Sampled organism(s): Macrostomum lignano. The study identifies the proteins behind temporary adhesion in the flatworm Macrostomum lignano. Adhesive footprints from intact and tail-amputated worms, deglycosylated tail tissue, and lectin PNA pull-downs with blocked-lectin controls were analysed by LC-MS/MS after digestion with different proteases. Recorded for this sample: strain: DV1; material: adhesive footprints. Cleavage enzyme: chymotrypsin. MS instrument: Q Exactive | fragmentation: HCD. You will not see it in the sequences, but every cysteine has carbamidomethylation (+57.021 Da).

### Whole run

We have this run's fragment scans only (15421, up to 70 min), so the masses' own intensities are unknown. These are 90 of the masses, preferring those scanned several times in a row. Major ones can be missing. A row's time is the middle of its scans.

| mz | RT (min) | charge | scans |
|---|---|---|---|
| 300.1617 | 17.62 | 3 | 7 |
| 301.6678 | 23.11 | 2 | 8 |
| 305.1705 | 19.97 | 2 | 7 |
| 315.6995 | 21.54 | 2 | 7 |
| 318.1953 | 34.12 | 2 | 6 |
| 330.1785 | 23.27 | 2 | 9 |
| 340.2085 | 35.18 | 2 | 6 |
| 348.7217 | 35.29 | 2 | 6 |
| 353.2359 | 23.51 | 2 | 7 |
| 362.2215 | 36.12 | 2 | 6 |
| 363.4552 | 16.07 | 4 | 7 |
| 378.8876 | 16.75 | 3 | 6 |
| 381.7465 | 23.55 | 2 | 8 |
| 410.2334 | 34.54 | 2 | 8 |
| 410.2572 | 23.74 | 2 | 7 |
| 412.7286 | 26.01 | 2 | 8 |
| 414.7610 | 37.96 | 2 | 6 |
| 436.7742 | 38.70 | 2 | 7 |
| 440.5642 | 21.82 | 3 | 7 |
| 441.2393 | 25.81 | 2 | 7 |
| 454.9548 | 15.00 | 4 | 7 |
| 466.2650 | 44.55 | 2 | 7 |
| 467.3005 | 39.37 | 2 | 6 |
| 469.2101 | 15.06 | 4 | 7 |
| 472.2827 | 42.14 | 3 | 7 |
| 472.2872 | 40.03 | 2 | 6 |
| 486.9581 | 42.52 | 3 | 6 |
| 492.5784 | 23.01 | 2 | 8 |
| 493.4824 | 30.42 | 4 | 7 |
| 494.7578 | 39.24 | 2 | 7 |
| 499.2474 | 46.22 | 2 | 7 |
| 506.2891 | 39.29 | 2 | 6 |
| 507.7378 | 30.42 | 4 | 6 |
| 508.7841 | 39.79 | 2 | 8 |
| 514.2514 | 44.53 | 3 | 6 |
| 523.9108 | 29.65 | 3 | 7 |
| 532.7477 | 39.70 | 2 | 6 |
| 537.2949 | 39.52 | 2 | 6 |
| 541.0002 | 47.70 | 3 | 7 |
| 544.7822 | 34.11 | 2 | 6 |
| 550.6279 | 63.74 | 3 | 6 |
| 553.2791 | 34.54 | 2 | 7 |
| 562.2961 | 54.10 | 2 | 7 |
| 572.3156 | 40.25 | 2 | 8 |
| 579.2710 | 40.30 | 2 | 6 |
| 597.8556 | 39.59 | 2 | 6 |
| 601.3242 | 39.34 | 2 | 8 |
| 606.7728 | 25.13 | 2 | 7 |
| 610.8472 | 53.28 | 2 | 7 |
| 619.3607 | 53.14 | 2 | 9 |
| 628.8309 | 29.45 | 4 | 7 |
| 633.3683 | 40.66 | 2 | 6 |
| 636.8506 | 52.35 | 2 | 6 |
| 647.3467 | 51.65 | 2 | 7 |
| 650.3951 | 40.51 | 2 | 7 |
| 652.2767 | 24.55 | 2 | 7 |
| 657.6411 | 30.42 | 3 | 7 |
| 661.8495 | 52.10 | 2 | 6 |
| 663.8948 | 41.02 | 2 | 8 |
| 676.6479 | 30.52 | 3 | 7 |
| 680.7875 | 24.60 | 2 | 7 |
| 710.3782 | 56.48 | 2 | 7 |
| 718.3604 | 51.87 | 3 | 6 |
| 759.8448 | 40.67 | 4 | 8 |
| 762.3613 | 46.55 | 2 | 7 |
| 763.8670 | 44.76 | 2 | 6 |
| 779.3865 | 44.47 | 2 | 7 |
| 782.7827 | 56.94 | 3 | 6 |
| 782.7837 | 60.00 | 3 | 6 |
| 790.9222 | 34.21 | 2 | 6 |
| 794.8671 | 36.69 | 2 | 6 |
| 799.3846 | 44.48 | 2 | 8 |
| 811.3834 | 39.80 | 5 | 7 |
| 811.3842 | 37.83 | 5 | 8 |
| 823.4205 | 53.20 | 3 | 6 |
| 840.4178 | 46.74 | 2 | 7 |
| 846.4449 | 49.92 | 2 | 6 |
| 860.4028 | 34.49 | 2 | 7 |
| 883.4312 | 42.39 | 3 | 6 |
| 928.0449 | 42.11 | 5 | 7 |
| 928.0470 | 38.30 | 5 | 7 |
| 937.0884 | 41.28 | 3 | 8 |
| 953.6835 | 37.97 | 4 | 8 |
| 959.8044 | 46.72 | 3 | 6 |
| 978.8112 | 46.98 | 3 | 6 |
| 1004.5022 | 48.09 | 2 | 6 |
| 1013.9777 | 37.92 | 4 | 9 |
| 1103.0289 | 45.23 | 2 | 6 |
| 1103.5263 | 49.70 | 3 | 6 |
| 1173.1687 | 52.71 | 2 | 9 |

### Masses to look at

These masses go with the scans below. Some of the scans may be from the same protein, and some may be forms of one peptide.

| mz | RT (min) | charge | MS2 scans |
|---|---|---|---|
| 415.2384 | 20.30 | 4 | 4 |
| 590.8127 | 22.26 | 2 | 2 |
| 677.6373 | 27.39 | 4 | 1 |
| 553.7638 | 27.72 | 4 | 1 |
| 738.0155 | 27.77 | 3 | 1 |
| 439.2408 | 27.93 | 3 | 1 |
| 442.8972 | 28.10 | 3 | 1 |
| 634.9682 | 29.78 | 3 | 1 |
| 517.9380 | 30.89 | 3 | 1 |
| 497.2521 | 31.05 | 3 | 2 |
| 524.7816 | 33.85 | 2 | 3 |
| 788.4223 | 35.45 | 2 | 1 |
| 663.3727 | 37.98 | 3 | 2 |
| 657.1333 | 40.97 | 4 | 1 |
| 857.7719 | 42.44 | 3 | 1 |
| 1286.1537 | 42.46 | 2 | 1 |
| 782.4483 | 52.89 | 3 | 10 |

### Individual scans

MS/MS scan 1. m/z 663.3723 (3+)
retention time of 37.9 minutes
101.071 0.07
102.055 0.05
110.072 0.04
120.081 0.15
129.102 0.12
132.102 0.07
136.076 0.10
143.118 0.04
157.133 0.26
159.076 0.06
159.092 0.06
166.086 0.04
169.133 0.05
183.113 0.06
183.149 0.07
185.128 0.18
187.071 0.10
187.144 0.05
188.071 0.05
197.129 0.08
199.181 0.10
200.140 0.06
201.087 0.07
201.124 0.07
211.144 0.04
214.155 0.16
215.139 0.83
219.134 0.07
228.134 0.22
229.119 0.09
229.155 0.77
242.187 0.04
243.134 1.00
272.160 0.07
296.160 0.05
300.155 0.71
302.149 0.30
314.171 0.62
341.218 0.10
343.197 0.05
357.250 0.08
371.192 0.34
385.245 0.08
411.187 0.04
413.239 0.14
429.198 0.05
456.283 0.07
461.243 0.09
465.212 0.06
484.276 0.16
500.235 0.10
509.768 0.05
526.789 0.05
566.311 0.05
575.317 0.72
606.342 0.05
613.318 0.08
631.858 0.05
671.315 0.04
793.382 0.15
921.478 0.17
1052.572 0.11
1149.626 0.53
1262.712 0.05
Proposed peptide: IEALDAIIPPERPTDKPL
Estimated probability: 99%
What each peak is:
101.071 0.07 = ?
102.055 0.05 = imm E
110.072 0.04 = ?
120.081 0.15 = ?
129.102 0.12 = ?
132.102 0.07 = y1
136.076 0.10 = ?
143.118 0.04 = ?
157.133 0.26 = AL-CO internal
159.076 0.06 = DA-CO internal
159.092 0.06 = ?
166.086 0.04 = ?
169.133 0.05 = ?
183.113 0.06 = ?
183.149 0.07 = ?
185.128 0.18 = AL internal
187.071 0.10 = DA internal
187.144 0.05 = ?
188.071 0.05 = ?
197.129 0.08 = ?
199.181 0.10 = ?
200.140 0.06 = ?
201.087 0.07 = EA internal
201.124 0.07 = LD-CO internal
211.144 0.04 = y2-H2O
214.155 0.16 = ?
215.139 0.83 = a2
219.134 0.07 = ?
228.134 0.22 = ?
229.119 0.09 = LD internal
229.155 0.77 = y2
242.187 0.04 = ?
243.134 1.00 = b2
272.160 0.07 = ?
296.160 0.05 = b3-H2O
300.155 0.71 = ALD internal
302.149 0.30 = ?
314.171 0.62 = b3
341.218 0.10 = ?
343.197 0.05 = ?
357.250 0.08 = y3
371.192 0.34 = ALDA internal
385.245 0.08 = ?
411.187 0.04 = ?
413.239 0.14 = LDAI internal
429.198 0.05 = EALD internal
456.283 0.07 = ?
461.243 0.09 = ?
465.212 0.06 = ?
484.276 0.16 = ?
500.235 0.10 = ?
509.768 0.05 = ?
526.789 0.05 = y9 2+
566.311 0.05 = y10-H2O 2+
575.317 0.72 = y10 2+
606.342 0.05 = ?
613.318 0.08 = b6
631.858 0.05 = y11 2+
671.315 0.04 = ?
793.382 0.15 = ?
921.478 0.17 = ?
1052.572 0.11 = y9
1149.626 0.53 = y10
1262.712 0.05 = y11

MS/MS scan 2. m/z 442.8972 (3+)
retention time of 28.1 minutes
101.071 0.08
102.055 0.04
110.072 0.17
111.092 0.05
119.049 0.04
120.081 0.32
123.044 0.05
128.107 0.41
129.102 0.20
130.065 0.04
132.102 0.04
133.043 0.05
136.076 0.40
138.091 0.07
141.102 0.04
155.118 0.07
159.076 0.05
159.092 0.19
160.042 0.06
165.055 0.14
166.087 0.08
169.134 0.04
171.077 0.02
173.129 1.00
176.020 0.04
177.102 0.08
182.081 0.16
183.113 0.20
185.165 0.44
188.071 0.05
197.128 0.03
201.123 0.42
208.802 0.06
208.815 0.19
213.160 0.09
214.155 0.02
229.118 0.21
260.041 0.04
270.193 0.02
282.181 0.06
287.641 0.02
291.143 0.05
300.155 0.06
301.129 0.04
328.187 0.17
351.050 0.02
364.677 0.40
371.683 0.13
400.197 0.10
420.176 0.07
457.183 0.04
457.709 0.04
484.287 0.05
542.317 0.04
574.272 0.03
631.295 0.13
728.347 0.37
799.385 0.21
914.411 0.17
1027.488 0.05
Proposed peptide: VTVIDAPGHRDF
Estimated probability: 99%
What each peak is:
101.071 0.08 = ?
102.055 0.04 = ?
110.072 0.17 = imm H
111.092 0.05 = ?
119.049 0.04 = ?
120.081 0.32 = imm F
123.044 0.05 = ?
128.107 0.41 = ?
129.102 0.20 = ?
130.065 0.04 = ?
132.102 0.04 = ?
133.043 0.05 = ?
136.076 0.40 = ?
138.091 0.07 = ?
141.102 0.04 = ?
155.118 0.07 = ?
159.076 0.05 = ?
159.092 0.19 = ?
160.042 0.06 = ?
165.055 0.14 = ?
166.087 0.08 = y1
169.134 0.04 = ?
171.077 0.02 = ?
173.129 1.00 = a2
176.020 0.04 = ?
177.102 0.08 = ?
182.081 0.16 = ?
183.113 0.20 = b2-H2O
185.165 0.44 = VI-CO internal
188.071 0.05 = ?
197.128 0.03 = ?
201.123 0.42 = b2
208.802 0.06 = ?
208.815 0.19 = ?
213.160 0.09 = VI internal
214.155 0.02 = ?
229.118 0.21 = ID internal
260.041 0.04 = ?
270.193 0.02 = ?
282.181 0.06 = b3-H2O
287.641 0.02 = y4 2+
291.143 0.05 = ?
300.155 0.06 = IDA internal
301.129 0.04 = ?
328.187 0.17 = VID internal
351.050 0.02 = ?
364.677 0.40 = y6 2+
371.683 0.13 = ?
400.197 0.10 = y7 2+
420.176 0.07 = ?
457.183 0.04 = ?
457.709 0.04 = y8 2+
484.287 0.05 = ?
542.317 0.04 = ?
574.272 0.03 = y4
631.295 0.13 = y5
728.347 0.37 = y6
799.385 0.21 = y7
914.411 0.17 = y8
1027.488 0.05 = y9

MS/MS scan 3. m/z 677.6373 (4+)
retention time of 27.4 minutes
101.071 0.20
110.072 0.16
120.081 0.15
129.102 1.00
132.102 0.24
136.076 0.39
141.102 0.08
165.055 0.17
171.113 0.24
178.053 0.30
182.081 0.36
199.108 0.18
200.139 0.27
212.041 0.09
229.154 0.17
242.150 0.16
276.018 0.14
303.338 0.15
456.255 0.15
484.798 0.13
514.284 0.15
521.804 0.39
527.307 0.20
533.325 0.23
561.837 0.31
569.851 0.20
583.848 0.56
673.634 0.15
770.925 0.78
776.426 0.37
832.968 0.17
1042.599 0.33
Proposed peptide: TPKERKEALLPSGSGLPVKRGGSTQL isolated at M+1
Estimated probability: 60%
What each peak is:
101.071 0.20 = imm Q
110.072 0.16 = ?
120.081 0.15 = ?
129.102 1.00 = ?
132.102 0.24 = y1
136.076 0.39 = ?
141.102 0.08 = ?
165.055 0.17 = ?
171.113 0.24 = a2
178.053 0.30 = ?
182.081 0.36 = ?
199.108 0.18 = b2
200.139 0.27 = ?
212.041 0.09 = ?
229.154 0.17 = ?
242.150 0.16 = y2-H2O
276.018 0.14 = ?
303.338 0.15 = ?
456.255 0.15 = ?
484.798 0.13 = ?
514.284 0.15 = y16 3+
521.804 0.39 = y10 2+
527.307 0.20 = b9 2+
533.325 0.23 = ?
561.837 0.31 = ?
569.851 0.20 = ?
583.848 0.56 = b10 2+
673.634 0.15 = ?
770.925 0.78 = y16 2+
776.426 0.37 = b15 2+
832.968 0.17 = b16 2+
1042.599 0.33 = y10

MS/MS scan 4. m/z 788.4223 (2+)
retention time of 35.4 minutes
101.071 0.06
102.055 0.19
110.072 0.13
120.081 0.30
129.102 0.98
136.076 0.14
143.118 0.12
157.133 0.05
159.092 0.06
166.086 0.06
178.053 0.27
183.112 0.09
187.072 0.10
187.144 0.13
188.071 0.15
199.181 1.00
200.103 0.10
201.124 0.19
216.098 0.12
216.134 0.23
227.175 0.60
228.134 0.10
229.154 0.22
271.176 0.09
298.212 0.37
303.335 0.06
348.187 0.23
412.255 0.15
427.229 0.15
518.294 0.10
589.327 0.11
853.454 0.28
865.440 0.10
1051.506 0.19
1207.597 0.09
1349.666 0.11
Proposed peptide: IIAAGVGEFEAGISKN
Estimated probability: 99%
What each peak is:
101.071 0.06 = ?
102.055 0.19 = imm E
110.072 0.13 = ?
120.081 0.30 = imm F
129.102 0.98 = ?
136.076 0.14 = ?
143.118 0.12 = ?
157.133 0.05 = ?
159.092 0.06 = ?
166.086 0.06 = ?
178.053 0.27 = ?
183.112 0.09 = IS-H2O internal
187.072 0.10 = GE internal
187.144 0.13 = ?
188.071 0.15 = ?
199.181 1.00 = a2
200.103 0.10 = AAG internal
201.124 0.19 = IS internal
216.098 0.12 = ?
216.134 0.23 = SK internal
227.175 0.60 = b2
228.134 0.10 = AGV internal
229.154 0.22 = ?
271.176 0.09 = ?
298.212 0.37 = b3
303.335 0.06 = ?
348.187 0.23 = y3
412.255 0.15 = ?
427.229 0.15 = ?
518.294 0.10 = y5
589.327 0.11 = y6
853.454 0.28 = ?
865.440 0.10 = y8
1051.506 0.19 = y10
1207.597 0.09 = y12
1349.666 0.11 = y14

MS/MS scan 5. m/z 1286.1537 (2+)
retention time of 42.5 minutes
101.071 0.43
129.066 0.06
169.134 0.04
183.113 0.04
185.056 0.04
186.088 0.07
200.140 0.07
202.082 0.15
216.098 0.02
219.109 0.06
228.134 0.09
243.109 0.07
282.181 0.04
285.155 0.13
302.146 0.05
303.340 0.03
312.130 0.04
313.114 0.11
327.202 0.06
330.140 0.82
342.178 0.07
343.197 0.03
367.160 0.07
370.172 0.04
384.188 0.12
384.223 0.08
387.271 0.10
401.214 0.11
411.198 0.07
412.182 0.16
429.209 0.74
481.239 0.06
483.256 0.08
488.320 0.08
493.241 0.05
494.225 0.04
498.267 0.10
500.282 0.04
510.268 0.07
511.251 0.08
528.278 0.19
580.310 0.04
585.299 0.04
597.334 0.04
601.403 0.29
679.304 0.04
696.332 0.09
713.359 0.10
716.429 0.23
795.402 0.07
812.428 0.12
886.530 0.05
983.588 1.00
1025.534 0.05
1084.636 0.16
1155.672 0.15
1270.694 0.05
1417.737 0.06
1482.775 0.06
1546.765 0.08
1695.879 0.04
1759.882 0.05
Proposed peptide: SNQVVGQVNVEM[Oxidation]DATPGIDLTRVL
Estimated probability: 99%
What each peak is:
101.071 0.43 = imm Q
129.066 0.06 = ?
169.134 0.04 = ?
183.113 0.04 = ?
185.056 0.04 = b2-NH3
186.088 0.07 = GQ internal
200.140 0.07 = QV-CO internal
202.082 0.15 = b2
216.098 0.02 = ?
219.109 0.06 = ?
228.134 0.09 = QV internal
243.109 0.07 = NQ internal
282.181 0.04 = ?
285.155 0.13 = VGQ internal
302.146 0.05 = a3
303.340 0.03 = ?
312.130 0.04 = b3-H2O
313.114 0.11 = b3-NH3
327.202 0.06 = QVV internal
330.140 0.82 = b3
342.178 0.07 = NQV internal
343.197 0.03 = ?
367.160 0.07 = ?
370.172 0.04 = ?
384.188 0.12 = ?
384.223 0.08 = QVVG internal
387.271 0.10 = y3
401.214 0.11 = a4
411.198 0.07 = b4-H2O
412.182 0.16 = b4-NH3
429.209 0.74 = b4
481.239 0.06 = ?
483.256 0.08 = ?
488.320 0.08 = y4
493.241 0.05 = ?
494.225 0.04 = ?
498.267 0.10 = ?
500.282 0.04 = a5
510.268 0.07 = b5-H2O
511.251 0.08 = b5-NH3
528.278 0.19 = b5
580.310 0.04 = ?
585.299 0.04 = b6
597.334 0.04 = ?
601.403 0.29 = y5
679.304 0.04 = ?
696.332 0.09 = b7-NH3
713.359 0.10 = b7
716.429 0.23 = y6
795.402 0.07 = b8-NH3
812.428 0.12 = b8
886.530 0.05 = y8
983.588 1.00 = y9
1025.534 0.05 = b10
1084.636 0.16 = y10
1155.672 0.15 = y11
1270.694 0.05 = y12
1417.737 0.06 = y13
1482.775 0.06 = y14-CH4SO
1546.765 0.08 = y14
1695.879 0.04 = ?
1759.882 0.05 = y16

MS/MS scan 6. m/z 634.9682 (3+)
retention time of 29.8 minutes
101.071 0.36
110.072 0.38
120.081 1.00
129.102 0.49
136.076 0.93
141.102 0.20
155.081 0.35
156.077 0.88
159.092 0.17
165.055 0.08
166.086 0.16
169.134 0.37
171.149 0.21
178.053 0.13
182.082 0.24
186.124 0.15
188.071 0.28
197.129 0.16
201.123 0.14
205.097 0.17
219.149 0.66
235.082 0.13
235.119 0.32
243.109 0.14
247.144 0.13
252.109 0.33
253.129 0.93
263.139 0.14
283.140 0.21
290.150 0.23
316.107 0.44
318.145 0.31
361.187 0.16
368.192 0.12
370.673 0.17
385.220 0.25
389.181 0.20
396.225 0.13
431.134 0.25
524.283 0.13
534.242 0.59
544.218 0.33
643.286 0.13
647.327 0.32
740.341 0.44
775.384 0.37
Proposed peptide: NHPGQIQPGYAPVLDCH
Estimated probability: 99%
What each peak is:
101.071 0.36 = imm Q
110.072 0.38 = imm H
120.081 1.00 = ?
129.102 0.49 = ?
136.076 0.93 = imm Y
141.102 0.20 = ?
155.081 0.35 = ?
156.077 0.88 = y1
159.092 0.17 = ?
165.055 0.08 = ?
166.086 0.16 = ?
169.134 0.37 = ?
171.149 0.21 = ?
178.053 0.13 = ?
182.082 0.24 = ?
186.124 0.15 = ?
188.071 0.28 = ?
197.129 0.16 = ?
201.123 0.14 = ?
205.097 0.17 = ?
219.149 0.66 = ?
235.082 0.13 = b2-NH3
235.119 0.32 = ?
243.109 0.14 = ?
247.144 0.13 = ?
252.109 0.33 = b2
253.129 0.93 = ?
263.139 0.14 = ?
283.140 0.21 = PGQ internal
290.150 0.23 = ?
316.107 0.44 = y2
318.145 0.31 = PGY internal
361.187 0.16 = ?
368.192 0.12 = ?
370.673 0.17 = y6 2+
385.220 0.25 = ?
389.181 0.20 = PGYA internal
396.225 0.13 = PGQI internal
431.134 0.25 = y3
524.283 0.13 = PGQIQ internal
534.242 0.59 = b5
544.218 0.33 = y4
643.286 0.13 = y5
647.327 0.32 = b6
740.341 0.44 = y6
775.384 0.37 = b7

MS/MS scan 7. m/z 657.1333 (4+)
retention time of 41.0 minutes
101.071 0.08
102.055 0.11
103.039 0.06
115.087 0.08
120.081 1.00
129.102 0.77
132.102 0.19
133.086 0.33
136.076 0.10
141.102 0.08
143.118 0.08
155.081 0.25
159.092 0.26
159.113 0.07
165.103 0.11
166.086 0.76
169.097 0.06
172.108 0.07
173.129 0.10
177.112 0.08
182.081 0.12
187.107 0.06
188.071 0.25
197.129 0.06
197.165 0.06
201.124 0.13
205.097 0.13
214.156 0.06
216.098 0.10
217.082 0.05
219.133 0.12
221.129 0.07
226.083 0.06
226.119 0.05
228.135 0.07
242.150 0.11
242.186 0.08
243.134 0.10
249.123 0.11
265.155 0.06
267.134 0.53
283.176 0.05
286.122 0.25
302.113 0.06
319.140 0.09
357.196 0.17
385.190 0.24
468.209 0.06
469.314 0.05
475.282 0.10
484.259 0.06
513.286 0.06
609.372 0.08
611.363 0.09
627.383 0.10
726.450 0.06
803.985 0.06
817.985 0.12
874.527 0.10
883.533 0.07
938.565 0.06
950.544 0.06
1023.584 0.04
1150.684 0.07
Proposed peptide: KIGGIGTVPVGRVETGILKPGMVVTF
Estimated probability: 90%
What each peak is:
101.071 0.08 = ?
102.055 0.11 = imm E
103.039 0.06 = ?
115.087 0.08 = ?
120.081 1.00 = imm F
129.102 0.77 = ?
132.102 0.19 = ?
133.086 0.33 = ?
136.076 0.10 = ?
141.102 0.08 = b3-H2O 2+
143.118 0.08 = ?
155.081 0.25 = ?
159.092 0.26 = ?
159.113 0.07 = ?
165.103 0.11 = ?
166.086 0.76 = y1
169.097 0.06 = ?
172.108 0.07 = ?
173.129 0.10 = ?
177.112 0.08 = ?
182.081 0.12 = ?
187.107 0.06 = ?
188.071 0.25 = ?
197.129 0.06 = ?
197.165 0.06 = ?
201.124 0.13 = ?
205.097 0.13 = ?
214.156 0.06 = ?
216.098 0.10 = ?
217.082 0.05 = ?
219.133 0.12 = ?
221.129 0.07 = ?
226.083 0.06 = ?
226.119 0.05 = ?
228.135 0.07 = IGG internal
242.150 0.11 = ?
242.186 0.08 = b2
243.134 0.10 = ?
249.123 0.11 = y2-H2O
265.155 0.06 = ?
267.134 0.53 = y2
283.176 0.05 = KPG internal
286.122 0.25 = PGM internal
302.113 0.06 = ?
319.140 0.09 = ?
357.196 0.17 = ?
385.190 0.24 = PGMV internal
468.209 0.06 = ?
469.314 0.05 = b5
475.282 0.10 = ?
484.259 0.06 = PGMVV internal
513.286 0.06 = ?
609.372 0.08 = b7-H2O
611.363 0.09 = ?
627.383 0.10 = b7
726.450 0.06 = b8
803.985 0.06 = ?
817.985 0.12 = b17 2+
874.527 0.10 = b18 2+
883.533 0.07 = ?
938.565 0.06 = b19 2+
950.544 0.06 = y18 2+
1023.584 0.04 = ?
1150.684 0.07 = ?

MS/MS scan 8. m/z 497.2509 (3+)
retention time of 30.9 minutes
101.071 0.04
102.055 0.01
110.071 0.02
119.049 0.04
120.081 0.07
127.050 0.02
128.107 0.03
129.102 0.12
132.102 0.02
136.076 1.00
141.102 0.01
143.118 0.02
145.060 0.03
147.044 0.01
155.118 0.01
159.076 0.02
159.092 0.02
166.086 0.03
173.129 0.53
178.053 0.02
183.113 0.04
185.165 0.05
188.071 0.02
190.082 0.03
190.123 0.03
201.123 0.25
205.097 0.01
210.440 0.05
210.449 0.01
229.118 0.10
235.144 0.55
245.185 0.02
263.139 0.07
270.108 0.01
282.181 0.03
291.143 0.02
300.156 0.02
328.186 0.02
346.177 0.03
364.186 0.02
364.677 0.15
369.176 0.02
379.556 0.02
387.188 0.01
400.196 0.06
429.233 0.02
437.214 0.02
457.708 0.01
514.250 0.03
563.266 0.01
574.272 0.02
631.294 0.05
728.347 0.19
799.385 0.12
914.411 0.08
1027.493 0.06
Against scan 2, this peptide measures about 163.06 Da heavier. The peaks in common include scan 2's y5, y6, y6 2+, y7, y7 2+, y8, y8 2+ and y9. Moved by the same mass: that scan's b2 to 364.186 (b3 here).
Proposed peptide: YVTVIDAPGHRDF
Estimated probability: 99%
What each peak is:
101.071 0.04 = ?
102.055 0.01 = ?
110.071 0.02 = imm H
119.049 0.04 = ?
120.081 0.07 = imm F
127.050 0.02 = ?
128.107 0.03 = ?
129.102 0.12 = ?
132.102 0.02 = ?
136.076 1.00 = imm Y
141.102 0.01 = ?
143.118 0.02 = ?
145.060 0.03 = ?
147.044 0.01 = ?
155.118 0.01 = ?
159.076 0.02 = ?
159.092 0.02 = ?
166.086 0.03 = y1
173.129 0.53 = VT-CO internal
178.053 0.02 = ?
183.113 0.04 = VT-H2O internal
185.165 0.05 = ?
188.071 0.02 = ?
190.082 0.03 = ?
190.123 0.03 = ?
201.123 0.25 = VT internal
205.097 0.01 = ?
210.440 0.05 = ?
210.449 0.01 = ?
229.118 0.10 = ID internal
235.144 0.55 = a2
245.185 0.02 = ?
263.139 0.07 = b2
270.108 0.01 = ?
282.181 0.03 = ?
291.143 0.02 = ?
300.156 0.02 = IDA internal
328.186 0.02 = VID internal
346.177 0.03 = b3-H2O
364.186 0.02 = b3
364.677 0.15 = y6 2+
369.176 0.02 = ?
379.556 0.02 = ?
387.188 0.01 = ?
400.196 0.06 = y7 2+
429.233 0.02 = TVID internal
437.214 0.02 = y3
457.708 0.01 = y8 2+
514.250 0.03 = y9 2+
563.266 0.01 = PGHRD internal
574.272 0.02 = y4
631.294 0.05 = y5
728.347 0.19 = y6
799.385 0.12 = y7
914.411 0.08 = y8
1027.493 0.06 = y9

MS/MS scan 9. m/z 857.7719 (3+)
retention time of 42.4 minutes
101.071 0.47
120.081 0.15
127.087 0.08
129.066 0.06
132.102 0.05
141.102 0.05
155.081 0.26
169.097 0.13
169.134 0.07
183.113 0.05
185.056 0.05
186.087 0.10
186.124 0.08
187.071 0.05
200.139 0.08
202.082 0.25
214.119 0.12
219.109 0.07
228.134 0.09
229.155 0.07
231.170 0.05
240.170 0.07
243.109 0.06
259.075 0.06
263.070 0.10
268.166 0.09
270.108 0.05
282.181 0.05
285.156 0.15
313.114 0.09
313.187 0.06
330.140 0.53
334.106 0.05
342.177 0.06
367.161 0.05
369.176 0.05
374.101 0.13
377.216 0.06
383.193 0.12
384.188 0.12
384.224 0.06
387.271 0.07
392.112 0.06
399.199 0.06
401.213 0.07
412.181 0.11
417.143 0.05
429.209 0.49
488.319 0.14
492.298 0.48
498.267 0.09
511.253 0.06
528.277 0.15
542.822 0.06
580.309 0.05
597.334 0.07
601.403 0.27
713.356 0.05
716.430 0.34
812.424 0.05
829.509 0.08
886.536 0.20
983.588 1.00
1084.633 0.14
Same neutral mass as scan 5, at another charge and at about the same time. Shared peaks include scan 5's b8, y3, y4, y5, y6, y8, y9 and y10.
Proposed peptide: SNQVVGQVNVEM[Oxidation]DATPGIDLTRVL
Estimated probability: 99%
What each peak is:
101.071 0.47 = imm Q
120.081 0.15 = ?
127.087 0.08 = PG-CO internal
129.066 0.06 = ?
132.102 0.05 = y1
141.102 0.05 = ?
155.081 0.26 = PG internal
169.097 0.13 = ?
169.134 0.07 = ?
183.113 0.05 = ?
185.056 0.05 = b2-NH3
186.087 0.10 = GQ internal
186.124 0.08 = VN-CO internal
187.071 0.05 = DA internal
200.139 0.08 = QV-CO internal
202.082 0.25 = b2
214.119 0.12 = VN internal
219.109 0.07 = ?
228.134 0.09 = QV internal
229.155 0.07 = ?
231.170 0.05 = y2
240.170 0.07 = ?
243.109 0.06 = NQ internal
259.075 0.06 = ?
263.070 0.10 = M[Oxidation]D internal
268.166 0.09 = PGI internal
270.108 0.05 = ?
282.181 0.05 = ?
285.156 0.15 = VGQ internal
313.114 0.09 = b3-NH3
313.187 0.06 = VNV internal
330.140 0.53 = b3
334.106 0.05 = M[Oxidation]DA internal
342.177 0.06 = NQV internal
367.161 0.05 = ?
369.176 0.05 = ?
374.101 0.13 = EM[Oxidation]D-H2O internal
377.216 0.06 = ?
383.193 0.12 = PGID internal
384.188 0.12 = ?
384.224 0.06 = QVVG internal
387.271 0.07 = y3
392.112 0.06 = EM[Oxidation]D internal
399.199 0.06 = GQVN internal
401.213 0.07 = a4
412.181 0.11 = b4-NH3
417.143 0.05 = ?
429.209 0.49 = b4
488.319 0.14 = y4
492.298 0.48 = y9 2+
498.267 0.09 = ?
511.253 0.06 = b5-NH3
528.277 0.15 = b5
542.822 0.06 = y10 2+
580.309 0.05 = ?
597.334 0.07 = ?
601.403 0.27 = y5
713.356 0.05 = b7
716.430 0.34 = y6
812.424 0.05 = b8
829.509 0.08 = y7
886.536 0.20 = y8
983.588 1.00 = y9
1084.633 0.14 = y10

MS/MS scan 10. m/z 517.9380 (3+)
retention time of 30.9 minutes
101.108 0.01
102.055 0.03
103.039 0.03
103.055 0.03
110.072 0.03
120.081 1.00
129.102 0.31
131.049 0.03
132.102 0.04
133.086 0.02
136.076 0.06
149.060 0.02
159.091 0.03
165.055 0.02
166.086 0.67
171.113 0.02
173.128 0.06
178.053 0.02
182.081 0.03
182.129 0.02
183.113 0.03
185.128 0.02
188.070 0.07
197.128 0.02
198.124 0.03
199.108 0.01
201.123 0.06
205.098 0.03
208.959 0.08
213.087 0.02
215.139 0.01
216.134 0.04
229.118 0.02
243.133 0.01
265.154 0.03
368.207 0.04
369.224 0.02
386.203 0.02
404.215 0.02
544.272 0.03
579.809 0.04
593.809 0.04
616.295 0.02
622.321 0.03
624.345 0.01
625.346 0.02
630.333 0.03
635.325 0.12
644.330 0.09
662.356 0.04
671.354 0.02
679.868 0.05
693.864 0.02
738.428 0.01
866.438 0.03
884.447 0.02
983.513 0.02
Proposed peptide: KSSTPDSVREVTVF
Estimated probability: 99%
What each peak is:
101.108 0.01 = a1
102.055 0.03 = imm E
103.039 0.03 = ?
103.055 0.03 = ?
110.072 0.03 = ?
120.081 1.00 = imm F
129.102 0.31 = ?
131.049 0.03 = ?
132.102 0.04 = ?
133.086 0.02 = ?
136.076 0.06 = ?
149.060 0.02 = ?
159.091 0.03 = ?
165.055 0.02 = ?
166.086 0.67 = y1
171.113 0.02 = ?
173.128 0.06 = VT-CO internal
178.053 0.02 = ?
182.081 0.03 = ?
182.129 0.02 = ?
183.113 0.03 = VT-H2O internal
185.128 0.02 = ?
188.070 0.07 = ?
197.128 0.02 = ?
198.124 0.03 = b2-H2O
199.108 0.01 = b2-NH3
201.123 0.06 = VT internal
205.098 0.03 = ?
208.959 0.08 = ?
213.087 0.02 = PD internal
215.139 0.01 = ?
216.134 0.04 = b2
229.118 0.02 = EV internal
243.133 0.01 = ?
265.154 0.03 = y2
368.207 0.04 = ?
369.224 0.02 = ?
386.203 0.02 = b4-H2O
404.215 0.02 = b4
544.272 0.03 = b10 2+
579.809 0.04 = ?
593.809 0.04 = b11 2+
616.295 0.02 = b6
622.321 0.03 = ?
624.345 0.01 = ?
625.346 0.02 = ?
630.333 0.03 = ?
635.325 0.12 = b12-H2O 2+
644.330 0.09 = b12 2+
662.356 0.04 = ?
671.354 0.02 = ?
679.868 0.05 = ?
693.864 0.02 = b13 2+
738.428 0.01 = ?
866.438 0.03 = ?
884.447 0.02 = ?
983.513 0.02 = ?

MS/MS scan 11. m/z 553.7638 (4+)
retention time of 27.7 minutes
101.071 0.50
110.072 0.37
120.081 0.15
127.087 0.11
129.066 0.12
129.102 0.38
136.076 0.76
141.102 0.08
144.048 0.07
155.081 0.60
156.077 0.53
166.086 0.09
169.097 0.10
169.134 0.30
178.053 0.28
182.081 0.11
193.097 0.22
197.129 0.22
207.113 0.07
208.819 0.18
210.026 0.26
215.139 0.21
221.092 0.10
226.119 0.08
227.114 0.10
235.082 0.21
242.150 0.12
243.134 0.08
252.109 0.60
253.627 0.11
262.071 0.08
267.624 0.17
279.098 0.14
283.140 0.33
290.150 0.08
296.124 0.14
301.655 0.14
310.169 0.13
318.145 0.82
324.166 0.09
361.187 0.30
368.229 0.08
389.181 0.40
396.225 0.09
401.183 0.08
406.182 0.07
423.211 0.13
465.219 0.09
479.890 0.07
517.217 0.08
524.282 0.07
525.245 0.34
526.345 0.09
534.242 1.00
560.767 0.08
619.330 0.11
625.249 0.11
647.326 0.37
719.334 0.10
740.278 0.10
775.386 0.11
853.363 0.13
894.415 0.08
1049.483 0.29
Relative to scan 6, the neutral mass is about 309.14 Da heavier. The peaks in common include scan 6's b2, b5, b6, b7 and y1. Moved by the same mass, divided by the ion's charge: scan 6's y2 to 625.249 (y5 here), y3 to 740.278 (y6 here), y4 to 853.363 (y7 here), y6 to 1049.483 (y9 here), y6 2+ to 525.245 (y9 2+ here).
Proposed peptide: NHPGQIQPGYAPVLDCHTAH
Estimated probability: 99%
What each peak is:
101.071 0.50 = imm Q
110.072 0.37 = imm H
120.081 0.15 = ?
127.087 0.11 = PG-CO internal
129.066 0.12 = ?
129.102 0.38 = ?
136.076 0.76 = imm Y
141.102 0.08 = AP-CO internal
144.048 0.07 = ?
155.081 0.60 = PG internal
156.077 0.53 = y1
166.086 0.09 = ?
169.097 0.10 = AP internal
169.134 0.30 = PV-CO internal
178.053 0.28 = ?
182.081 0.11 = ?
193.097 0.22 = GY-CO internal
197.129 0.22 = PV internal
207.113 0.07 = ?
208.819 0.18 = ?
210.026 0.26 = ?
215.139 0.21 = ?
221.092 0.10 = GY internal
226.119 0.08 = QP internal
227.114 0.10 = y2
235.082 0.21 = b2-NH3
242.150 0.12 = QI internal
243.134 0.08 = ?
252.109 0.60 = b2
253.627 0.11 = ?
262.071 0.08 = ?
267.624 0.17 = b5 2+
279.098 0.14 = ?
283.140 0.33 = PGQ internal
290.150 0.08 = ?
296.124 0.14 = ?
301.655 0.14 = ?
310.169 0.13 = ?
318.145 0.82 = y8 3+
324.166 0.09 = b6 2+
361.187 0.30 = ?
368.229 0.08 = ?
389.181 0.40 = PGYA internal
396.225 0.09 = PGQI internal
401.183 0.08 = ?
406.182 0.07 = b4
423.211 0.13 = ?
465.219 0.09 = y4
479.890 0.07 = y13 3+
517.217 0.08 = b5-NH3
524.282 0.07 = PGQIQ internal
525.245 0.34 = y9 2+
526.345 0.09 = ?
534.242 1.00 = b5
560.767 0.08 = y10 2+
619.330 0.11 = a6
625.249 0.11 = y5
647.326 0.37 = b6
719.334 0.10 = y13 2+
740.278 0.10 = y6
775.386 0.11 = b7
853.363 0.13 = y7
894.415 0.08 = ?
1049.483 0.29 = y9

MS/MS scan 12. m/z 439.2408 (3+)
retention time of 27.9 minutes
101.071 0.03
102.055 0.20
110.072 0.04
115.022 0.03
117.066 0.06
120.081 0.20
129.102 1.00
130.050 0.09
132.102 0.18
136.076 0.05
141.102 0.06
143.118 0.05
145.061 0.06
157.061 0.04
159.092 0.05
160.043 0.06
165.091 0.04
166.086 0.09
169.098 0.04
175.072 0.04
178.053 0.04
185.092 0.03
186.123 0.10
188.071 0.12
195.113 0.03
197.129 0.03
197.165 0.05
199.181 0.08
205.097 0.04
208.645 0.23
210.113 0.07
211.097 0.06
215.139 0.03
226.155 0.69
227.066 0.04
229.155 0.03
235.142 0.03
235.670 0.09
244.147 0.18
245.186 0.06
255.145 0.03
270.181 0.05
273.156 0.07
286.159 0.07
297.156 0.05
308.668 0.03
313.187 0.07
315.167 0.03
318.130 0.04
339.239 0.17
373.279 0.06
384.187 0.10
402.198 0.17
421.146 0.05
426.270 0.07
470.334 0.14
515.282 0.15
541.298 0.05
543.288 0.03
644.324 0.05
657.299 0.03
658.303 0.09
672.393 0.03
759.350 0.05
Proposed peptide: SGKELEDSPKIL
Estimated probability: 99%
What each peak is:
101.071 0.03 = ?
102.055 0.20 = imm E
110.072 0.04 = ?
115.022 0.03 = ?
117.066 0.06 = a2
120.081 0.20 = ?
129.102 1.00 = ?
130.050 0.09 = ?
132.102 0.18 = y1
136.076 0.05 = ?
141.102 0.06 = ?
143.118 0.05 = ?
145.061 0.06 = b2
157.061 0.04 = ?
159.092 0.05 = ?
160.043 0.06 = ?
165.091 0.04 = ?
166.086 0.09 = ?
169.098 0.04 = ?
175.072 0.04 = ?
178.053 0.04 = ?
185.092 0.03 = ?
186.123 0.10 = ?
188.071 0.12 = ?
195.113 0.03 = ?
197.129 0.03 = ?
197.165 0.05 = ?
199.181 0.08 = ?
205.097 0.04 = ?
208.645 0.23 = ?
210.113 0.07 = ?
211.097 0.06 = ?
215.139 0.03 = ?
226.155 0.69 = ?
227.066 0.04 = ?
229.155 0.03 = ?
235.142 0.03 = ?
235.670 0.09 = y4 2+
244.147 0.18 = ?
245.186 0.06 = y2
255.145 0.03 = b3-H2O
270.181 0.05 = y5-H2O 2+
273.156 0.07 = b3
286.159 0.07 = ?
297.156 0.05 = GKE-H2O internal
308.668 0.03 = ?
313.187 0.07 = SPK internal
315.167 0.03 = GKE internal
318.130 0.04 = ?
339.239 0.17 = PKI internal
373.279 0.06 = y3
384.187 0.10 = b4-H2O
402.198 0.17 = b4
421.146 0.05 = ?
426.270 0.07 = SPKI internal
470.334 0.14 = y4
515.282 0.15 = b5
541.298 0.05 = ?
543.288 0.03 = ?
644.324 0.05 = b6
657.299 0.03 = ?
658.303 0.09 = ?
672.393 0.03 = y6
759.350 0.05 = b7

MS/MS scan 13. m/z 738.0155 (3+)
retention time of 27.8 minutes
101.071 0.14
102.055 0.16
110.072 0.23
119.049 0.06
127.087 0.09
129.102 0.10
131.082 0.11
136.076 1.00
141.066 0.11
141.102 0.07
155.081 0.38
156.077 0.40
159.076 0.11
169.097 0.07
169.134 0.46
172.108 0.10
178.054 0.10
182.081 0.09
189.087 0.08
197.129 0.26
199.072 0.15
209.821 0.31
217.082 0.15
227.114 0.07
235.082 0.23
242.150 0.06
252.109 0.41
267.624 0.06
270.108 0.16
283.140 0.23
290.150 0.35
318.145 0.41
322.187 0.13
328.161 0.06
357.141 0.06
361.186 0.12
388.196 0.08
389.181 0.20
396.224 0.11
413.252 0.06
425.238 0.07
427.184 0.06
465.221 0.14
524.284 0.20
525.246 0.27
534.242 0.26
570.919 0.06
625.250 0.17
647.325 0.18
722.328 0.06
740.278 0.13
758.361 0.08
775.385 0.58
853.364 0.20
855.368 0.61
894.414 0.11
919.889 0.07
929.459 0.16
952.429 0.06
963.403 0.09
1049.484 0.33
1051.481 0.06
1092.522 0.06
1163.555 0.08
Same neutral mass as scan 11, at another charge and at about the same time. The peaks in common include that scan's y1, y2, y4, y5, y6, y7, y9 and y9 2+.
Proposed peptide: NHPGQIQPGYAPVLDCHTAH
Estimated probability: 99%
What each peak is:
101.071 0.14 = imm Q
102.055 0.16 = ?
110.072 0.23 = imm H
119.049 0.06 = ?
127.087 0.09 = PG-CO internal
129.102 0.10 = ?
131.082 0.11 = ?
136.076 1.00 = imm Y
141.066 0.11 = ?
141.102 0.07 = AP-CO internal
155.081 0.38 = PG internal
156.077 0.40 = y1
159.076 0.11 = ?
169.097 0.07 = AP internal
169.134 0.46 = PV-CO internal
172.108 0.10 = ?
178.054 0.10 = ?
182.081 0.09 = ?
189.087 0.08 = ?
197.129 0.26 = PV internal
199.072 0.15 = ?
209.821 0.31 = ?
217.082 0.15 = ?
227.114 0.07 = y2
235.082 0.23 = b2-NH3
242.150 0.06 = QI internal
252.109 0.41 = b2
267.624 0.06 = b5 2+
270.108 0.16 = ?
283.140 0.23 = PGQ internal
290.150 0.35 = ?
318.145 0.41 = PGY internal
322.187 0.13 = ?
328.161 0.06 = y3
357.141 0.06 = ?
361.186 0.12 = ?
388.196 0.08 = b7 2+
389.181 0.20 = PGYA internal
396.224 0.11 = PGQI internal
413.252 0.06 = ?
425.238 0.07 = PVLD internal
427.184 0.06 = y7 2+
465.221 0.14 = y4
524.284 0.20 = PGQIQ internal
525.246 0.27 = y9 2+
534.242 0.26 = b5
570.919 0.06 = ?
625.250 0.17 = y5
647.325 0.18 = b6
722.328 0.06 = PVLDCH internal
740.278 0.13 = y6
758.361 0.08 = b7-NH3
775.385 0.58 = b7
853.364 0.20 = y7
855.368 0.61 = ?
894.414 0.11 = ?
919.889 0.07 = ?
929.459 0.16 = b9
952.429 0.06 = y8
963.403 0.09 = ?
1049.484 0.33 = y9
1051.481 0.06 = ?
1092.522 0.06 = b10
1163.555 0.08 = b11

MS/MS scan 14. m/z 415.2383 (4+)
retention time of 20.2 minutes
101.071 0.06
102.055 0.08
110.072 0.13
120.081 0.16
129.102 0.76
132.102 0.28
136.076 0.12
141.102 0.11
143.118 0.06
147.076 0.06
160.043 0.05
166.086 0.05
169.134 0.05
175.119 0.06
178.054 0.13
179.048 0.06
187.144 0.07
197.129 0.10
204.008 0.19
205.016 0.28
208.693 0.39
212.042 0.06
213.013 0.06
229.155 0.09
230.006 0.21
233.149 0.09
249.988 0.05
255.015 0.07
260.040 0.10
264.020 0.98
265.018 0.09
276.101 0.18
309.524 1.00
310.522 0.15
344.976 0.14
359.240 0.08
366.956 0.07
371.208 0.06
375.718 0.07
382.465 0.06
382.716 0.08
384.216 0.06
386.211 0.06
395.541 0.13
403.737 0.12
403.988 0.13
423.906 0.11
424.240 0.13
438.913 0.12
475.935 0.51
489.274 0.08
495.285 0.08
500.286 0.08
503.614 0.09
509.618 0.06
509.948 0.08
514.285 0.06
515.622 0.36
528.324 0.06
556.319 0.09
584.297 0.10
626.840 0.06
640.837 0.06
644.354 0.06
Proposed peptide: no peptide assigned

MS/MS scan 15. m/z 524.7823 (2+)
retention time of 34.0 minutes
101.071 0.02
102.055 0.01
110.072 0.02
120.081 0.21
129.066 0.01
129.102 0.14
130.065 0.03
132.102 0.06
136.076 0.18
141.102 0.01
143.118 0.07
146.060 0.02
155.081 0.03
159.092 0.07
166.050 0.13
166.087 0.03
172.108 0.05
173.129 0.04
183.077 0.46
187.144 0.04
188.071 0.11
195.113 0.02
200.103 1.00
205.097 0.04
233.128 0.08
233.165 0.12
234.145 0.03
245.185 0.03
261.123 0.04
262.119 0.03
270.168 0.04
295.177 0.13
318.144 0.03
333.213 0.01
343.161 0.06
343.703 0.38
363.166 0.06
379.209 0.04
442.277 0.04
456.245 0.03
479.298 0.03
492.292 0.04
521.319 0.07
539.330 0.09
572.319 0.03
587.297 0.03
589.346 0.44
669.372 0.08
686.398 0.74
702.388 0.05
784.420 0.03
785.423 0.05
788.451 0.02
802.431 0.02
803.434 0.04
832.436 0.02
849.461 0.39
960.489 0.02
Proposed peptide: AQYPPLGRF
Estimated probability: 99%
What each peak is:
101.071 0.02 = imm Q
102.055 0.01 = ?
110.072 0.02 = ?
120.081 0.21 = imm F
129.066 0.01 = ?
129.102 0.14 = ?
130.065 0.03 = ?
132.102 0.06 = ?
136.076 0.18 = imm Y
141.102 0.01 = ?
143.118 0.07 = ?
146.060 0.02 = ?
155.081 0.03 = ?
159.092 0.07 = ?
166.050 0.13 = ?
166.087 0.03 = y1
172.108 0.05 = a2
173.129 0.04 = ?
183.077 0.46 = b2-NH3
187.144 0.04 = ?
188.071 0.11 = ?
195.113 0.02 = PP internal
200.103 1.00 = b2
205.097 0.04 = ?
233.128 0.08 = YP-CO internal
233.165 0.12 = ?
234.145 0.03 = ?
245.185 0.03 = ?
261.123 0.04 = YP internal
262.119 0.03 = ?
270.168 0.04 = ?
295.177 0.13 = y5 2+
318.144 0.03 = ?
333.213 0.01 = ?
343.161 0.06 = ?
343.703 0.38 = y6 2+
363.166 0.06 = b3
379.209 0.04 = y3
442.277 0.04 = ?
456.245 0.03 = ?
479.298 0.03 = ?
492.292 0.04 = y4
521.319 0.07 = PPLGR internal
539.330 0.09 = ?
572.319 0.03 = y5-NH3
587.297 0.03 = ?
589.346 0.44 = y5
669.372 0.08 = y6-NH3
686.398 0.74 = y6
702.388 0.05 = ?
784.420 0.03 = ?
785.423 0.05 = ?
788.451 0.02 = ?
802.431 0.02 = ?
803.434 0.04 = ?
832.436 0.02 = y7-NH3
849.461 0.39 = y7
960.489 0.02 = y8-NH3

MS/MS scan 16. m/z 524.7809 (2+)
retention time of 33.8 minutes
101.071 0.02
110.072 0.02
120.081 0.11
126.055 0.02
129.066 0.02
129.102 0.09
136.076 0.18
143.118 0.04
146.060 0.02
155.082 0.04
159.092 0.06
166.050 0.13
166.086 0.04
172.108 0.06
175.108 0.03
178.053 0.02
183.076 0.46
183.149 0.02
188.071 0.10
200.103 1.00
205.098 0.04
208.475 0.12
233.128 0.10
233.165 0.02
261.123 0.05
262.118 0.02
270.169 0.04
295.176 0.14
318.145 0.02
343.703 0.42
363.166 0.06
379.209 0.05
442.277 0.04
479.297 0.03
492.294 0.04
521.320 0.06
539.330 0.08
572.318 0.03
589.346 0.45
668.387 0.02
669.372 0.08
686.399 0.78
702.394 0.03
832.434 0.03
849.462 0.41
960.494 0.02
Same precursor as scan 15 and at about the same time. Recurring here: scan 15's y1, y3, y4, y5, y5 2+, y6, y6 2+ and y7.
Proposed peptide: AQYPPLGRF
Estimated probability: 99%
What each peak is:
101.071 0.02 = imm Q
110.072 0.02 = ?
120.081 0.11 = imm F
126.055 0.02 = ?
129.066 0.02 = ?
129.102 0.09 = ?
136.076 0.18 = imm Y
143.118 0.04 = ?
146.060 0.02 = ?
155.082 0.04 = ?
159.092 0.06 = ?
166.050 0.13 = ?
166.086 0.04 = y1
172.108 0.06 = a2
175.108 0.03 = ?
178.053 0.02 = ?
183.076 0.46 = b2-NH3
183.149 0.02 = ?
188.071 0.10 = ?
200.103 1.00 = b2
205.098 0.04 = ?
208.475 0.12 = ?
233.128 0.10 = YP-CO internal
233.165 0.02 = ?
261.123 0.05 = YP internal
262.118 0.02 = ?
270.169 0.04 = ?
295.176 0.14 = y5 2+
318.145 0.02 = ?
343.703 0.42 = y6 2+
363.166 0.06 = b3
379.209 0.05 = y3
442.277 0.04 = ?
479.297 0.03 = ?
492.294 0.04 = y4
521.320 0.06 = PPLGR internal
539.330 0.08 = ?
572.318 0.03 = y5-NH3
589.346 0.45 = y5
668.387 0.02 = ?
669.372 0.08 = y6-NH3
686.399 0.78 = y6
702.394 0.03 = ?
832.434 0.03 = y7-NH3
849.462 0.41 = y7
960.494 0.02 = y8-NH3

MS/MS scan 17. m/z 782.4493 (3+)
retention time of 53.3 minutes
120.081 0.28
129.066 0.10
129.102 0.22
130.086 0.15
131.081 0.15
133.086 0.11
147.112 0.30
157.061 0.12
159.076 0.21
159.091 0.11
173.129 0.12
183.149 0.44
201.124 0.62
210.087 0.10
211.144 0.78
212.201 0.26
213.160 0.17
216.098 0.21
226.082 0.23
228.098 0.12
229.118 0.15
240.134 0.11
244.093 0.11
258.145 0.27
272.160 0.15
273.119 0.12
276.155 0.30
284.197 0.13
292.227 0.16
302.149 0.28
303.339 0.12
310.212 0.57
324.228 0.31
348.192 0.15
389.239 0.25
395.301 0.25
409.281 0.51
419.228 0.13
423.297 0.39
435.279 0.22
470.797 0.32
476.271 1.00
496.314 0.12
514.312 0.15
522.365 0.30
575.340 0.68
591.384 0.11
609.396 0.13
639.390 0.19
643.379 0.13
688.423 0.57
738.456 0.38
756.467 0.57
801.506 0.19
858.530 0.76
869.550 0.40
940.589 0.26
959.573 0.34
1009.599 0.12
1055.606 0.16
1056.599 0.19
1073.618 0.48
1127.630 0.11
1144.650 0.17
Proposed peptide: unknown

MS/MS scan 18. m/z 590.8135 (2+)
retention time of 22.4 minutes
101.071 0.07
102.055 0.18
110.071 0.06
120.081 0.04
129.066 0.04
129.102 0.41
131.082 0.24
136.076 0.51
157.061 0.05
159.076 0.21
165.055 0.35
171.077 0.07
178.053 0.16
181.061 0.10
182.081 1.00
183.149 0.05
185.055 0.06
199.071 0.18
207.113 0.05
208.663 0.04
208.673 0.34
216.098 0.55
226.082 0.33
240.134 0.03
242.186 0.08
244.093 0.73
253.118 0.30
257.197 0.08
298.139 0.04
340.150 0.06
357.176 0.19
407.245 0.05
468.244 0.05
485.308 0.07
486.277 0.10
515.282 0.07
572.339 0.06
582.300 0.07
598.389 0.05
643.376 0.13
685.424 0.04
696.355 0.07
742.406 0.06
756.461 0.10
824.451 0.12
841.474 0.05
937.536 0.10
Proposed peptide: NEIKKEVSAY
Estimated probability: 99%
What each peak is:
101.071 0.07 = ?
102.055 0.18 = imm E
110.071 0.06 = ?
120.081 0.04 = ?
129.066 0.04 = ?
129.102 0.41 = ?
131.082 0.24 = SA-CO internal
136.076 0.51 = imm Y
157.061 0.05 = ?
159.076 0.21 = SA internal
165.055 0.35 = ?
171.077 0.07 = ?
178.053 0.16 = ?
181.061 0.10 = ?
182.081 1.00 = y1
183.149 0.05 = ?
185.055 0.06 = ?
199.071 0.18 = ?
207.113 0.05 = ?
208.663 0.04 = ?
208.673 0.34 = ?
216.098 0.55 = a2
226.082 0.33 = b2-H2O
240.134 0.03 = ?
242.186 0.08 = IK internal
244.093 0.73 = b2
253.118 0.30 = y2
257.197 0.08 = KK internal
298.139 0.04 = ?
340.150 0.06 = y3
357.176 0.19 = b3
407.245 0.05 = ?
468.244 0.05 = b4-NH3
485.308 0.07 = KKEV internal
486.277 0.10 = ?
515.282 0.07 = ?
572.339 0.06 = ?
582.300 0.07 = prec-NH3 2+
598.389 0.05 = ?
643.376 0.13 = ?
685.424 0.04 = ?
696.355 0.07 = y6
742.406 0.06 = b6
756.461 0.10 = ?
824.451 0.12 = y7
841.474 0.05 = b7
937.536 0.10 = y8

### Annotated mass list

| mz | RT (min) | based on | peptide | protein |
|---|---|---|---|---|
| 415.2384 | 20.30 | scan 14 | unlabelled | - |
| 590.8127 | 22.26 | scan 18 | NEIKKEVSAY | Elongation factor 1-alpha (A0A1I8GGZ6) |
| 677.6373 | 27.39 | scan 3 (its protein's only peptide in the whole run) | TPKERKEALLPSGSGLPVKRGGSTQL isolated at M+1 (uncertain) | Adhesion protein 2 (A0A411ACY6), if the peptide is right (rests on one peptide) |
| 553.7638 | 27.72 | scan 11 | NHPGQIQPGYAPVLDCHTAH | Elongation factor 1-alpha (A0A1I8GGZ6) |
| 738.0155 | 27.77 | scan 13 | NHPGQIQPGYAPVLDCHTAH | Elongation factor 1-alpha (A0A1I8GGZ6) |
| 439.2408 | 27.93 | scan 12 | SGKELEDSPKIL | Elongation factor 1-alpha (A0A1I8GGZ6) |
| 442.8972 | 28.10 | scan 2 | VTVIDAPGHRDF | Elongation factor 1-alpha (A0A1I8GGZ6) |
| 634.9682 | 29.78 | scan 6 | NHPGQIQPGYAPVLDCH | Elongation factor 1-alpha (A0A1I8GGZ6) |
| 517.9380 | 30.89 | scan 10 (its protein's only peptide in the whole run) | KSSTPDSVREVTVF | Adhesion protein 2 (A0A411ACY6) (rests on one peptide) |
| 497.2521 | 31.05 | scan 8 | YVTVIDAPGHRDF | Elongation factor 1-alpha (A0A1I8GGZ6) |
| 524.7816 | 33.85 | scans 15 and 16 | AQYPPLGRF | Elongation factor 1-alpha (A0A1I8GGZ6) |
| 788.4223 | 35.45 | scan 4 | IIAAGVGEFEAGISKN | Elongation factor 1-alpha (A0A1I8GGZ6) |
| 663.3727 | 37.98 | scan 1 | IEALDAIIPPERPTDKPL | Elongation factor 1-alpha (A0A1I8GGZ6) |
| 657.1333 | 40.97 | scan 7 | KIGGIGTVPVGRVETGILKPGMVVTF | Elongation factor 1-alpha (A0A1I8GGZ6) |
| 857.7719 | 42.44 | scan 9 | SNQVVGQVNVEM[Oxidation]DATPGIDLTRVL | - |
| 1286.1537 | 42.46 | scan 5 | SNQVVGQVNVEM[Oxidation]DATPGIDLTRVL | - |
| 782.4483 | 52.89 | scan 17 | unlabelled | - |

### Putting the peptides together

- Scans 1, 2, 4, 6, 7, 8, 11, 12, 13, 15, 16 and 18: 10 peptides of Elongation factor 1-alpha (A0A1I8GGZ6). These scans cover residues 87-99, 116-131, 169-178, 236-253, 262-287, 355-374, 390-401 and 423-431 of its 961 residues.